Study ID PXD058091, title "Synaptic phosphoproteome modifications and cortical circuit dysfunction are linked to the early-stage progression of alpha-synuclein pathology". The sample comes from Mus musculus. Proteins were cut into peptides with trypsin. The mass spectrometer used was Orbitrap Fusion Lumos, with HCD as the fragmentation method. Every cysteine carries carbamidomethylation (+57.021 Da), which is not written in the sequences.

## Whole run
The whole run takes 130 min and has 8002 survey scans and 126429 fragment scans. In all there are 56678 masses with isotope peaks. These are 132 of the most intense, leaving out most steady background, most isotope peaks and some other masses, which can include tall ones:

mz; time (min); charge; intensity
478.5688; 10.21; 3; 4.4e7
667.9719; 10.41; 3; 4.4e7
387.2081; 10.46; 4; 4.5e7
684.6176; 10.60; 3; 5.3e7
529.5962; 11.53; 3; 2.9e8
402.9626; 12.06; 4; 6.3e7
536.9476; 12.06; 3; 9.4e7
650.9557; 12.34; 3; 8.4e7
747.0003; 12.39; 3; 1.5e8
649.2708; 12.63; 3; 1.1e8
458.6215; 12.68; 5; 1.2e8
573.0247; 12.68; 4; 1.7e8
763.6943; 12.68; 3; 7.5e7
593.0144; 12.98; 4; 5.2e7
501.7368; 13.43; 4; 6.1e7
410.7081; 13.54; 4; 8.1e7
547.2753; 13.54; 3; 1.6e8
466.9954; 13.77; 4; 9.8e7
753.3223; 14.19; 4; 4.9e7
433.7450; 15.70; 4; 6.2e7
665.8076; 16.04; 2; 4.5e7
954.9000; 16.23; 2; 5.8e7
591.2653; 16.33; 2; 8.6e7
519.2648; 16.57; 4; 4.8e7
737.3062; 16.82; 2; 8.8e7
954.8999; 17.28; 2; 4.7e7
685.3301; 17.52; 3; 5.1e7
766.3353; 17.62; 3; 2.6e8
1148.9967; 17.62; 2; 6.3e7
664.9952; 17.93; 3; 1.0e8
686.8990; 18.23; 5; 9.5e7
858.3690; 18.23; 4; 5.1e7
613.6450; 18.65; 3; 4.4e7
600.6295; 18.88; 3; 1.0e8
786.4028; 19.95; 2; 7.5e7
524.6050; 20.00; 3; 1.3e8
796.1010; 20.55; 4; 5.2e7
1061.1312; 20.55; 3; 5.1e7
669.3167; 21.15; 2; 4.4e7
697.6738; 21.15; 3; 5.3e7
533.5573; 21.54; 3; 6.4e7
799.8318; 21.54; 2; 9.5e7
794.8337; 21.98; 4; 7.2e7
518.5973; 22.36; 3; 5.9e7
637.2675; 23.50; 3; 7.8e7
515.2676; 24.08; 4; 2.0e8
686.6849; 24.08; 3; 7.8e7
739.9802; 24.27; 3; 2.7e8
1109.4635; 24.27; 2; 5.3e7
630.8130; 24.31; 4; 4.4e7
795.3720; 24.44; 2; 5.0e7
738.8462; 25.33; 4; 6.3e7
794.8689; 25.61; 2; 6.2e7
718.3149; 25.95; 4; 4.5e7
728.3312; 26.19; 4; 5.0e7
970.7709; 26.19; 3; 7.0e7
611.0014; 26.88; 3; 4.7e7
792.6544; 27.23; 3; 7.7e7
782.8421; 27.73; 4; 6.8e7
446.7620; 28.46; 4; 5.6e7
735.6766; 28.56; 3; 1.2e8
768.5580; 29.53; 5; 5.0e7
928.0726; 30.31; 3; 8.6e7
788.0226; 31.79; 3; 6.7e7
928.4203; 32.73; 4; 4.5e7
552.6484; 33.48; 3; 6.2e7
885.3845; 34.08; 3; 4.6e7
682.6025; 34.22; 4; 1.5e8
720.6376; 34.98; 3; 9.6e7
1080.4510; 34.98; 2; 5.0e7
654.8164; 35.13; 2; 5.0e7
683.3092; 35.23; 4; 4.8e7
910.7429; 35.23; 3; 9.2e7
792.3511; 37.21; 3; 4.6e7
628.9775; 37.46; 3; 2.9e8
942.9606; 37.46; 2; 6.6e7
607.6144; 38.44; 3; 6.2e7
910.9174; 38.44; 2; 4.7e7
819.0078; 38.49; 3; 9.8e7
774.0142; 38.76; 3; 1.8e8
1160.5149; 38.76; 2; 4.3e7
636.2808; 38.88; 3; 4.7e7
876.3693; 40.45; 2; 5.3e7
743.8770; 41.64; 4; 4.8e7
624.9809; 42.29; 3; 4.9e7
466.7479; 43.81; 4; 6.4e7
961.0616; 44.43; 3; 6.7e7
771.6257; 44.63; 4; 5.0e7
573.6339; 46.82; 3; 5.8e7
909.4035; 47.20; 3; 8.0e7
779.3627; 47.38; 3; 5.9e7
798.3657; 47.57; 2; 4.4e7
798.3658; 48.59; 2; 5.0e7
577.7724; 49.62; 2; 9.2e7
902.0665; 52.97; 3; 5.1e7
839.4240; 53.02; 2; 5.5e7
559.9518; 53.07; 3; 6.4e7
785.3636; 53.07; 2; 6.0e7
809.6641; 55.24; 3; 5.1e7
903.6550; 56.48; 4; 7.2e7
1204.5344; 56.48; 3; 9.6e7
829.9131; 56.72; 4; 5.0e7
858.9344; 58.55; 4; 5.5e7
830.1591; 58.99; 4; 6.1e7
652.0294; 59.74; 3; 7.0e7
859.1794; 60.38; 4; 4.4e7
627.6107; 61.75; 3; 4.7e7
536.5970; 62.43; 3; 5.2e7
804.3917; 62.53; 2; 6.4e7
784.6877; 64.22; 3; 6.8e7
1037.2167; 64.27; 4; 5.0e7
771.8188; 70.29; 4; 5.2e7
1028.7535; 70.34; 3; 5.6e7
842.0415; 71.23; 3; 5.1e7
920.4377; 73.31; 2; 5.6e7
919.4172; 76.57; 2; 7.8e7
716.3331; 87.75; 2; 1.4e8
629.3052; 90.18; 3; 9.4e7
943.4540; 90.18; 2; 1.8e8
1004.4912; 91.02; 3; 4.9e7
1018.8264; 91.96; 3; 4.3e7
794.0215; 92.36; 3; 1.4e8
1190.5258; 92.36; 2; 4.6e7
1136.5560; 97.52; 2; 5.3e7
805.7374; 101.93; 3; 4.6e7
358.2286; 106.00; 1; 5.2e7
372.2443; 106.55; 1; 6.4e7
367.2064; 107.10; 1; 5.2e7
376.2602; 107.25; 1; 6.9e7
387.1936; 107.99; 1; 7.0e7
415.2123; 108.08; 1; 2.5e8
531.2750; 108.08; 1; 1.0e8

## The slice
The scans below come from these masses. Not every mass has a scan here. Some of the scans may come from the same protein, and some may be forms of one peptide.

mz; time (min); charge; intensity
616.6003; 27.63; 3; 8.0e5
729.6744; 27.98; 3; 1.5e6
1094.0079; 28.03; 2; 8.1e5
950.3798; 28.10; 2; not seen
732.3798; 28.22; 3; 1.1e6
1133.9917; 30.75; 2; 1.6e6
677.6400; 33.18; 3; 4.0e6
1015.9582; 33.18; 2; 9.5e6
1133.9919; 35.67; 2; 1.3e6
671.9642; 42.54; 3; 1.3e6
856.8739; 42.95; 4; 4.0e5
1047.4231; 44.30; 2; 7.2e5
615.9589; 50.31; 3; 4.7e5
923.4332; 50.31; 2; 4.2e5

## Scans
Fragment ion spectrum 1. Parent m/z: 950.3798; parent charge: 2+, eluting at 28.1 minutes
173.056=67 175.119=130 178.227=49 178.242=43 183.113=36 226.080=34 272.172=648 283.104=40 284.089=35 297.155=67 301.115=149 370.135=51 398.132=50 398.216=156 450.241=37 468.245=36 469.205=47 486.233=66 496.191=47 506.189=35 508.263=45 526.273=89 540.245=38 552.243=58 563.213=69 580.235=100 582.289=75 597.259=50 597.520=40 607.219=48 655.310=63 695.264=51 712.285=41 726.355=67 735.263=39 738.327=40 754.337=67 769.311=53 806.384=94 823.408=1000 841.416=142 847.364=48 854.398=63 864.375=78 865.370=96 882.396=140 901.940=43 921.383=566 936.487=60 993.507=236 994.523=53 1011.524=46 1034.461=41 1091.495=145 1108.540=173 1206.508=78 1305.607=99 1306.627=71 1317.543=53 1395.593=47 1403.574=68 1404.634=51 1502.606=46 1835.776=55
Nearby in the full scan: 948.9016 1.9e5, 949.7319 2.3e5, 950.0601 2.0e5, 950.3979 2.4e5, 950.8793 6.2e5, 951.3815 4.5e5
Fragment ions: y1 +R 175.12 | y2 +P 272.17 | y4 +GS[Phospho] 496.19 | y8 921.38 | y9 +L 1034.46 | y10 +G 1091.50 | b2 +GD 173.06 | b3 +Q 301.12 | y4-H3PO4 398.22 | y5-H3PO4 526.27 | y5-NH3 607.22 | y6-H3PO4 655.31 | y7-H3PO4 726.36 | y8-H3PO4 823.41 | y9-H3PO4 936.49 | y10-H3PO4 993.51 | b3-H2O 283.10 | b3-NH3 284.09 | b5-H3PO4 469.21 | b6-H3PO4 597.26
Ranking: {"GDQVS[Phospho]QNGLPAEQGS[Phospho]PR": 0.90}

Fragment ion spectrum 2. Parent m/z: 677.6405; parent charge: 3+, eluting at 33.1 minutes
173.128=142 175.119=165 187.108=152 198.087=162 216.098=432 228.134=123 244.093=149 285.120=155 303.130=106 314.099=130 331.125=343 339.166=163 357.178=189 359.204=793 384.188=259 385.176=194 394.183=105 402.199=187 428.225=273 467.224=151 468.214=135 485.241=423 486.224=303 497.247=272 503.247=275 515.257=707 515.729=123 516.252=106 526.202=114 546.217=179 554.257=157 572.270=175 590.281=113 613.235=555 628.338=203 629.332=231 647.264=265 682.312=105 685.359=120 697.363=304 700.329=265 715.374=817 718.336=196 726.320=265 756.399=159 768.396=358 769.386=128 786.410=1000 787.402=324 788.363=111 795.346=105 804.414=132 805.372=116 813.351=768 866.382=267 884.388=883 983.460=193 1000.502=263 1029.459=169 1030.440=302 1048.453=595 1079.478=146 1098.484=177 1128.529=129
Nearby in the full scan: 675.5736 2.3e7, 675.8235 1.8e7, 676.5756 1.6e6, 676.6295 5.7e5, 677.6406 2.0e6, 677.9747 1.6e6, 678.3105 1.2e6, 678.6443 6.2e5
Fragment ions: y1 +R 175.12 | y3 +PS 359.20 | y4 +S[Phospho] 526.20 | y5 +S 613.24 | y6 +L 726.32 | y7 +S 813.35 | y8 +A 884.39 | y9 +V 983.46 | y10 +D 1098.48 | b2 +QS 216.10 | b3 +S 303.13 | b4 +V 402.20 | b5 +T 503.25 | b6 +S 590.28 | b7 +Q 718.34 | b8 +S 805.37 | b10 +QD 1048.45 | y4-H3PO4 428.23 | y5-H3PO4 515.26 | y6-H3PO4 628.34 | y7-H3PO4 715.37 | y7-H2O 795.35 | y8-H3PO4 786.41 | y8-H2O 866.38 | y10-H3PO4 1000.50 | b2-H2O 198.09 | b3-H2O 285.12 | b4-H2O 384.19 | b4-NH3 385.18 | b5-H2O 485.24 | b5-NH3 486.22 | b6-H2O 572.27 | b7-H2O 700.33 | b10-H2O 1030.44 | internal SV 187.11 | internal QD 244.09 | internal SQD 331.13
Ranking: {"QSSVTSQSQDVASLSS[Phospho]PSR": 0.99}

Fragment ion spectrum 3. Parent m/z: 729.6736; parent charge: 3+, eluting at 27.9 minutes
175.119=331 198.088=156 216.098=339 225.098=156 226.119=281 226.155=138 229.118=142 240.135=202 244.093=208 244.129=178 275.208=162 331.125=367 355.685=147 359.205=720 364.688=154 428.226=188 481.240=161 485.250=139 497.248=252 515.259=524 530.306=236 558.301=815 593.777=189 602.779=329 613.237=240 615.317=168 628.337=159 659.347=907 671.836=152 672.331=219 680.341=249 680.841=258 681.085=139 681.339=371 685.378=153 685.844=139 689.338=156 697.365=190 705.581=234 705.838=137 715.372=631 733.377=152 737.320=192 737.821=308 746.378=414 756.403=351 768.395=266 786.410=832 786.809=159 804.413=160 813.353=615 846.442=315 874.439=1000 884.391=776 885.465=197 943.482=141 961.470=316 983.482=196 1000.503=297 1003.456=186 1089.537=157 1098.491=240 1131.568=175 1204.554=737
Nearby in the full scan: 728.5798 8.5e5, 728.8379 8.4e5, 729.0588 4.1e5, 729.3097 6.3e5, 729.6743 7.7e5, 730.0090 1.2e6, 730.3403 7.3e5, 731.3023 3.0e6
Compared with scan 2, the neutral mass is about 156.10 Da heavier. Recurring here: that scan's y1, y3, y5, y7, y8 and y10. Moved by the same mass: scan 2's b4 to 558.30 (b5 here), b5 to 659.35 (b6 here), b6 to 746.38 (b7 here), b7 to 874.44 (b8 here), b8 to 961.47 (b9 here).
Fragment ions: y1 +R 175.12 | y3 +PS 359.21 | y5 +SS[Phospho] 613.24 | y7 +SL 813.35 | y8 +A 884.39 | y10 +DV 1098.49 | b5 558.30 | b6 +T 659.35 | b7 +S 746.38 | b8 +Q 874.44 | b9 +S 961.47 | b9 2+ 481.24 | b10 +Q 1089.54 | b11 +D 1204.55 | b11 2+ 602.78 | y4-H3PO4 428.23 | y5-H3PO4 515.26 | y6-H3PO4 628.34 | y7-H3PO4 715.37 | y8-H3PO4 786.41 | y10-H3PO4 1000.50 | y13-H3PO4 2+ 672.33 | b7-H2O 2+ 364.69 | b11-H2O 2+ 593.78 | a5 530.31 | a8 846.44 | internal QS-H2O 198.09 | internal QS 216.10 | internal QD 244.09 | internal SQD 331.13
Ranking: {"RQSSVTSQSQDVASLSS[Phospho]PSR": 0.95}

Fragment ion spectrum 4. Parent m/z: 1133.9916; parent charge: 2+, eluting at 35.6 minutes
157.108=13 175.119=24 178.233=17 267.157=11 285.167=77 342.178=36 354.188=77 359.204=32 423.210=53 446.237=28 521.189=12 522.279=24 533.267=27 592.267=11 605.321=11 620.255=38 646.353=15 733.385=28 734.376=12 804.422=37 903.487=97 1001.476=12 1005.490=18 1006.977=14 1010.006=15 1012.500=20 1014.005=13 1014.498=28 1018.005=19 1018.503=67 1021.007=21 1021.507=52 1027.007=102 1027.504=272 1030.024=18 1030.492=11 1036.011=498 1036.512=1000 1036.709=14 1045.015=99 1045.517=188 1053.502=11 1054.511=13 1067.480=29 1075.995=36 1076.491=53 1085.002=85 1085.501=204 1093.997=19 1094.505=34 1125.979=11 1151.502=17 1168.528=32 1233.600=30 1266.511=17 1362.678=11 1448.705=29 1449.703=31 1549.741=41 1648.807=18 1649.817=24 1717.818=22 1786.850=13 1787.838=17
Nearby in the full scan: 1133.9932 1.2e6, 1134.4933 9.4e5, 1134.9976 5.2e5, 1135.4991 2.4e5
Fragment ions: y1 +R 175.12 | y3 +PS 359.20 | y4 +S 446.24 | y5 +S 533.27 | y6 +L 646.35 | y7 +S 733.39 | y8 +A 804.42 | y9 +V 903.49 | y10 +D 1018.50 | y12 +SQ 1233.60 | y14 +SQ 1448.71 | y15 +T 1549.74 | y16 +V 1648.81 | b2 +RQ 285.17 | y1-H2O 157.11 | y3-NH3 342.18 | y10-NH3 1001.48 | y17-H3PO4 1717.82 | b2-H2O 267.16 | b3-H3PO4 354.19 | b4-H3PO4 521.19 | b5-H3PO4 620.26 | b10-H3PO4 1151.50 | b11-H3PO4 1266.51 | p-H3PO4 2+ 1085.00 | p-H3PO4 2+ 13C 1085.50 | y14 13C 1449.70 | y16 13C 1649.82
Ranking: {"RQS[Phospho]S[Phospho]VTSQSQDVASLSSPSR": 0.99}

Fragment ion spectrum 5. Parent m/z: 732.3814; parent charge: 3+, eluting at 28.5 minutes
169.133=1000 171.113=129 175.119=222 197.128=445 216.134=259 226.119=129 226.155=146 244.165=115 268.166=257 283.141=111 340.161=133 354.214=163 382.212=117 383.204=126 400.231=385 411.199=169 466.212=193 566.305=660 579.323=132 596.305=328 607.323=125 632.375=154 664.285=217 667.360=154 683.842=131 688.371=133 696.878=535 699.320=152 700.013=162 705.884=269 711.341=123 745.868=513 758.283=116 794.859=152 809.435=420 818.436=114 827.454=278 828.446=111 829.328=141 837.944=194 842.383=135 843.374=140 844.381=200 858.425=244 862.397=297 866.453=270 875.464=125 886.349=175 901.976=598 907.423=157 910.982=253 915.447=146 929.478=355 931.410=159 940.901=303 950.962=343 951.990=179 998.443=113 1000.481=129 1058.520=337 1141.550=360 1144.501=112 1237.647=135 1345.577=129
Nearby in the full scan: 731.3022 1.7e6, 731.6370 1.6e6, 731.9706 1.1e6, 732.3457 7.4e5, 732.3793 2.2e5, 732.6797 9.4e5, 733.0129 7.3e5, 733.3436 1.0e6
Fragment ions: y2 +PK 244.17 | y5 2+ +PPP 268.17 | y6 +P 632.38 | b2 +AV 171.11 | y2-H2O 226.16 | y11-H3PO4 2+ 579.32
Ranking: {"AVVVSPKEENKAT[Phospho]EPPPPPK at M+1": 0.45, "AVVVS[Phospho]PKEENKATEPPPPPK at M+1": 0.10}

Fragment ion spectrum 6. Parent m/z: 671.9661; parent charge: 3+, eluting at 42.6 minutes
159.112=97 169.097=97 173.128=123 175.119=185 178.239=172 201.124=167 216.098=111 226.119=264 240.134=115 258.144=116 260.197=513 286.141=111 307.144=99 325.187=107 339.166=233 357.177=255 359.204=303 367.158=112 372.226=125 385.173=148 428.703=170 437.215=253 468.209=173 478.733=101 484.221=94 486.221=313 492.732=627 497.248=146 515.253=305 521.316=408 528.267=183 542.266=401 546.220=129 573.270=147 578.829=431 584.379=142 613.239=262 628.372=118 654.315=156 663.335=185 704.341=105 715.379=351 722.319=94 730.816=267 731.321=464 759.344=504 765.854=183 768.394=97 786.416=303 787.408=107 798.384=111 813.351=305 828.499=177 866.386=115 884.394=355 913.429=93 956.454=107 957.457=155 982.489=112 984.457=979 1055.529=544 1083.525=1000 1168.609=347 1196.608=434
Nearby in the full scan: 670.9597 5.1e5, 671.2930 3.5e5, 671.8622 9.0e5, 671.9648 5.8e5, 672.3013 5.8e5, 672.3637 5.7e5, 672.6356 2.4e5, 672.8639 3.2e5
Relative to scan 2, this peptide measures about 17.02 Da lighter. The peaks in common include scan 2's y1, y3, y5, y7 and y8. Moved by the same mass: that scan's b4 to 385.17, b5 to 486.22.
Fragment ions: y1 +R 175.12 | y3 +PS 359.20 | y5 +SS[Phospho] 613.24 | y7 +SL 813.35 | y8 +A 884.39 | b4 385.17 | b5 +T 486.22 | y5-H3PO4 515.25 | y7-H3PO4 715.38 | y8-H3PO4 786.42 | y8-H2O 866.39 | b4-H2O 367.16 | b5-H2O 468.21 | a4 357.18 | internal VAS-H2O 240.13 | internal VAS 258.14 | internal DVA 286.14
Ranking: {"[Gln->pyro-Glu]-QSSVTSQSQDVASLSS[Phospho]PSR": 0.55, "[Gln->pyro-Glu]-QSSVTSQSQDVASLS[Phospho]SPSR": 0.35}
Probably co-isolated: ADDGRPFPQVIK (2+), giving y2 260.20 | y5 584.38 | b7 759.34 | y7 828.50 | b9 984.46 | b10 1083.53 | b11 1196.61

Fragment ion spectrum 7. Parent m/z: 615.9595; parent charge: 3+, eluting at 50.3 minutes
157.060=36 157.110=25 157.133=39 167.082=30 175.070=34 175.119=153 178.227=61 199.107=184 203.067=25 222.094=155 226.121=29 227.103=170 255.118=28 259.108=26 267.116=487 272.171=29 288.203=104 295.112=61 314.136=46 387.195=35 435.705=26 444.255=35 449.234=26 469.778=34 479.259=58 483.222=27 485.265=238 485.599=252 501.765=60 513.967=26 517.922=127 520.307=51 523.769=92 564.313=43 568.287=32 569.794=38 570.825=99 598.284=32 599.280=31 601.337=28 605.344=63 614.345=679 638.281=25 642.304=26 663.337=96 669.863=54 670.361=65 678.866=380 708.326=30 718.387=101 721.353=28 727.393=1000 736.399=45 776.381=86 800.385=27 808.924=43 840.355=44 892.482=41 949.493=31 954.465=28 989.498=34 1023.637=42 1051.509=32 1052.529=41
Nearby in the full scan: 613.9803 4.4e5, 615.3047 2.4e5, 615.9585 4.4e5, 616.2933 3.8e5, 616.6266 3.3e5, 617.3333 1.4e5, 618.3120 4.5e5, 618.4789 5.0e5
Fragment ions: y1 +R 175.12 | y2 +L 288.20 | y4 +LS[Phospho] 568.29 | y7 +PAR 892.48 | y12 2+ 663.34 | y14 2+ +PE 776.38 | y14 3+ 517.92 | b2 +MY 295.11 | y1-H2O 157.11 | y9-H3PO4 2+ 469.78 | y10-H3PO4 2+ 520.31 | y11-H3PO4 2+ 570.83 | y12-H3PO4 2+ 614.35 | y13-H3PO4 2+ 678.87 | y14-H3PO4 2+ 727.39 | y15-H3PO4 2+ 808.92 | a2 267.12 | internal PE-CO 199.11 | internal PE 227.10 | internal PES 314.14
Ranking: {"MYPESTTGSPARLS[Phospho]LR": 0.90, "MYPESTTGS[Phospho]PARLSLR": 0.05}

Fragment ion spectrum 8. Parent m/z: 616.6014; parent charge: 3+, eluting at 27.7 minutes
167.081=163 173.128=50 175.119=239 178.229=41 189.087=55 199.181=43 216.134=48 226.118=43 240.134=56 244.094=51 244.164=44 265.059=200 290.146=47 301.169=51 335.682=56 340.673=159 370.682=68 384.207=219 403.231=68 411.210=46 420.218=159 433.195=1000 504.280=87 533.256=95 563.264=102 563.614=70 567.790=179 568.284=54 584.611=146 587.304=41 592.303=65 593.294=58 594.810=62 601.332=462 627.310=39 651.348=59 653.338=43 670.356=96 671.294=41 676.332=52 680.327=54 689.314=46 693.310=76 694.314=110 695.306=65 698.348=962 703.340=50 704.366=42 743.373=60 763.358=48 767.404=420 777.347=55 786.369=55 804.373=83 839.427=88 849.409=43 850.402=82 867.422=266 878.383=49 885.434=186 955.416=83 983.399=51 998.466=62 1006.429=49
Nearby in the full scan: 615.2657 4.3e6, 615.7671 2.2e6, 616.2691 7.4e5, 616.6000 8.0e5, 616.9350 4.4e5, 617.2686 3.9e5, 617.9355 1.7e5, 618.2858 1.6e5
Fragment ions: y1 +R 175.12 | y2 +D 290.15 | y3 +L 403.23 | y4 +T 504.28 | y5 +P 601.33 | y5 2+ 301.17 | y7 2+ +PS[Phospho] 433.20 | b2 +TS 189.09 | b5 +SKE 533.26 | b9 983.40 | y6-H3PO4 670.36 | y6-H3PO4 2+ 335.68 | y7-H3PO4 767.40 | y7-H3PO4 2+ 384.21 | b7-H3PO4 689.31 | b8-H3PO4 786.37 | b9-H3PO4 885.43 | a9 955.42 | internal SK 216.13 | internal S[Phospho]P 265.06
Ranking: {"TSSKESS[Phospho]PVPS[Phospho]PTLDR": 0.80, "TSSKES[Phospho]SPVPS[Phospho]PTLDR": 0.20}

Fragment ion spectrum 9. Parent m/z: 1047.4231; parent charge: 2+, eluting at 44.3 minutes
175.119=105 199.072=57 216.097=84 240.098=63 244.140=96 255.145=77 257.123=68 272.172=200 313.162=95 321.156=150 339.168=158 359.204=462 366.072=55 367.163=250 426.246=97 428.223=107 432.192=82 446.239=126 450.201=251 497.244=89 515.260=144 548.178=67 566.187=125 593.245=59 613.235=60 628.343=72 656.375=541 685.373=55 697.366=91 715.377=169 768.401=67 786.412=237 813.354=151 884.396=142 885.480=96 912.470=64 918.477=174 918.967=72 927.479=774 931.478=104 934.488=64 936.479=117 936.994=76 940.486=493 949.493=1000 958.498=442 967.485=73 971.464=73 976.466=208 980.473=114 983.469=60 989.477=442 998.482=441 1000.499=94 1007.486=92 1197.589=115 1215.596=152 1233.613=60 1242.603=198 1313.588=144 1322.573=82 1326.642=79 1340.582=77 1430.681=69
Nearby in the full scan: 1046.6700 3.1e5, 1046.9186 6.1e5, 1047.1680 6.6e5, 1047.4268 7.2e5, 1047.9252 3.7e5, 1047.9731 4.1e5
Compared with scan 2, the neutral mass is about 62.93 Da heavier. The peaks in common include that scan's y1, y3, y5, y7, y8 and y9. Shifted by that mass: scan 2's b5 to 566.19.
Fragment ions: y1 +R 175.12 | y3 +PS 359.20 | y4 +S 446.24 | y5 +S[Phospho] 613.24 | y7 +SL 813.35 | y8 +A 884.40 | y9 +V 983.47 | y12 +SQD 1313.59 | b2 +[Gln->pyro-Glu]-QS 199.07 | b3 +S[Phospho] 366.07 | b5 +VT 566.19 | y2-H2O 244.14 | y4-H2O 428.22 | y5-H3PO4 515.26 | y6-H3PO4 628.34 | y7-H3PO4 715.38 | y8-H3PO4 786.41 | y9-H3PO4 885.48 | y10-H3PO4 1000.50 | y12-H3PO4 1215.60 | y14-H3PO4 1430.68 | b4-H3PO4 367.16 | b5-H2O 548.18
Ranking: {"[Gln->pyro-Glu]-QSS[Phospho]VTSQSQDVASLS[Phospho]SPSR": 0.60, "[Gln->pyro-Glu]-QSS[Phospho]VTSQSQDVASLSS[Phospho]PSR": 0.30}

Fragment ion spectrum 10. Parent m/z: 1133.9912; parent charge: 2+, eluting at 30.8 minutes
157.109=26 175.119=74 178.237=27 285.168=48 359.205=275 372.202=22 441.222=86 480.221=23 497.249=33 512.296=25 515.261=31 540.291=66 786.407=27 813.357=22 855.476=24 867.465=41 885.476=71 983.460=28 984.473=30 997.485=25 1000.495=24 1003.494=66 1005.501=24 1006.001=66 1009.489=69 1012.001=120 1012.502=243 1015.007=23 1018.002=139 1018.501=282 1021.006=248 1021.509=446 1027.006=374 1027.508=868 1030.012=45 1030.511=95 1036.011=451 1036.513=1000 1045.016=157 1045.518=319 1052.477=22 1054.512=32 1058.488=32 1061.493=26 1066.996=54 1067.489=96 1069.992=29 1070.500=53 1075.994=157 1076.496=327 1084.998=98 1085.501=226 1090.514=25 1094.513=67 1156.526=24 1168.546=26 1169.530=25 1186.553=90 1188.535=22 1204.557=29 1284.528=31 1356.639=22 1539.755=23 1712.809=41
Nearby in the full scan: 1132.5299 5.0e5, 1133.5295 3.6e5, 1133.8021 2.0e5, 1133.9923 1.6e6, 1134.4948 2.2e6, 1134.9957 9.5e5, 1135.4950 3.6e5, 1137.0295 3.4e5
Same precursor as scan 4, but 5 min earlier. A modification may sit on another residue here, which would move the fragments between the two sites. Shared peaks include scan 4's b2, y1 and y3.
Fragment ions: y1 +R 175.12 | y3 +PS 359.21 | y7 813.36 | y9 +VA 983.46 | b2 +RQ 285.17 | b3 +S 372.20 | b11 1284.53 | y1-H2O 157.11 | y5-H3PO4 515.26 | y8-H3PO4 786.41 | y9-H3PO4 885.48 | b4-H3PO4 441.22 | b5-H3PO4 540.29 | b11-H3PO4 1186.55 | p-H3PO4 2+ 1085.00 | p-H3PO4 2+ 13C 1085.50
Ranking: {"RQSS[Phospho]VTSQSQDVASLSS[Phospho]PSR": 0.60, "RQSS[Phospho]VTSQSQDVASLS[Phospho]SPSR": 0.10}

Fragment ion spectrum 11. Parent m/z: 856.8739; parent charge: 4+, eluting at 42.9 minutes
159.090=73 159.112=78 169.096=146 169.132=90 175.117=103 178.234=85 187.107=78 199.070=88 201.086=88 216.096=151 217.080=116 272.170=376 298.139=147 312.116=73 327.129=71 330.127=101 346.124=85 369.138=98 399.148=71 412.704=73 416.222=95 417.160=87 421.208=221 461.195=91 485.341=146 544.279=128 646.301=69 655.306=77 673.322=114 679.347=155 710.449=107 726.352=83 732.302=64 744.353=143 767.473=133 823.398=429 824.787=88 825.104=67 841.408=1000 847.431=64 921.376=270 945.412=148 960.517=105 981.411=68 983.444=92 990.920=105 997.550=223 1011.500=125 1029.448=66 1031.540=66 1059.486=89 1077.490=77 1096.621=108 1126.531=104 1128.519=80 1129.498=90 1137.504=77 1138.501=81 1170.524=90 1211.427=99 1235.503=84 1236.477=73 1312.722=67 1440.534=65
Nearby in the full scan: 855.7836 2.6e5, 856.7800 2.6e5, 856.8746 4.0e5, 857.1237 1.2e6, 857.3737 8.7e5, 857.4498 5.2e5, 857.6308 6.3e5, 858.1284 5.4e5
Fragment ions: y1 +R 175.12 | y2 +P 272.17 | y4 +GS 416.22 | y5 +Q 544.28 | y6 +E 673.32 | y7 +A 744.35 | y8 +P 841.41 | y8 2+ 421.21 | b2 +VS 187.11 | b7 732.30 | y6-H2O 655.31 | y7-H2O 726.35 | y8-H2O 823.40 | y20-H2O 2+ 1059.49 | b2-H2O 169.10 | b3-H2O 298.14 | a2 159.11 | internal SE-H2O 199.07 | internal EA 201.09 | internal SQ 216.10 | internal SE 217.08 | internal EEA-H2O 312.12 | internal EEA 330.13 | internal SEE 346.12 | internal SEEA 417.16 | Imm-W 159.09
Ranking: {"VSEEAESQQWDTSKGDQVS[Phospho]QNGLPAEQGSPR": 0.30, "VSEEAESQQWDTS[Phospho]KGDQVSQNGLPAEQGSPR": 0.25, "VSEEAESQQWDT[Phospho]SKGDQVSQNGLPAEQGSPR": 0.20, "VSEEAES[Phospho]QQWDTSKGDQVSQNGLPAEQGSPR": 0.10}

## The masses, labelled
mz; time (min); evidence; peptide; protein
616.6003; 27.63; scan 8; TSSKESS[Phospho]PVPS[Phospho]PTLDR (site uncertain); Sptbn1
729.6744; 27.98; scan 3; RQSSVTSQSQDVASLSS[Phospho]PSR; Atp2b2
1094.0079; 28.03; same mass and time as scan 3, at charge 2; RQSSVTSQSQDVASLSS[Phospho]PSR; Atp2b2
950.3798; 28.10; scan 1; GDQVS[Phospho]QNGLPAEQGS[Phospho]PR; Sptbn1
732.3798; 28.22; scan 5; AVVVSPKEENKAT[Phospho]EPPPPPK at M+1 (only a guess); Ccnk, if the peptide is right
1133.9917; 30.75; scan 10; RQSS[Phospho]VTSQSQDVASLSS[Phospho]PSR (uncertain); Atp2b2, if the peptide is right
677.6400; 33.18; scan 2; QSSVTSQSQDVASLSS[Phospho]PSR; Atp2b2
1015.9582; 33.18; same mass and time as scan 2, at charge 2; QSSVTSQSQDVASLSS[Phospho]PSR; Atp2b2
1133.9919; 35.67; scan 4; RQS[Phospho]S[Phospho]VTSQSQDVASLSSPSR; Atp2b2
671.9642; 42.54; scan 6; [Gln->pyro-Glu]-QSSVTSQSQDVASLSS[Phospho]PSR (site uncertain); Atp2b2
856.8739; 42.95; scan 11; VSEEAESQQWDTSKGDQVS[Phospho]QNGLPAEQGSPR (site uncertain); Sptbn1
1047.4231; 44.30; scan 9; [Gln->pyro-Glu]-QSS[Phospho]VTSQSQDVASLS[Phospho]SPSR (site uncertain); Atp2b2
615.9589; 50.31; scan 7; MYPESTTGSPARLS[Phospho]LR (site uncertain); Kcnab2
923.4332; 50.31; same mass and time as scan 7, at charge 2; MYPESTTGSPARLS[Phospho]LR (site uncertain); Kcnab2

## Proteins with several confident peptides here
- Scans 1, 8 and 11: 3 peptides of Spectrin beta chain, non-erythrocytic 1 (Sptbn1, Q62261). These scans cover residues 2109-2139 and 2158-2173 of its 2363 residues.
- Scans 2, 3, 4, 6 and 9: 2 peptides of Calcium-transporting ATPase (Atp2b2, S4R1C4). These scans cover residues 1114-1133 of its 1154 residues. Scan 10 may belong here too.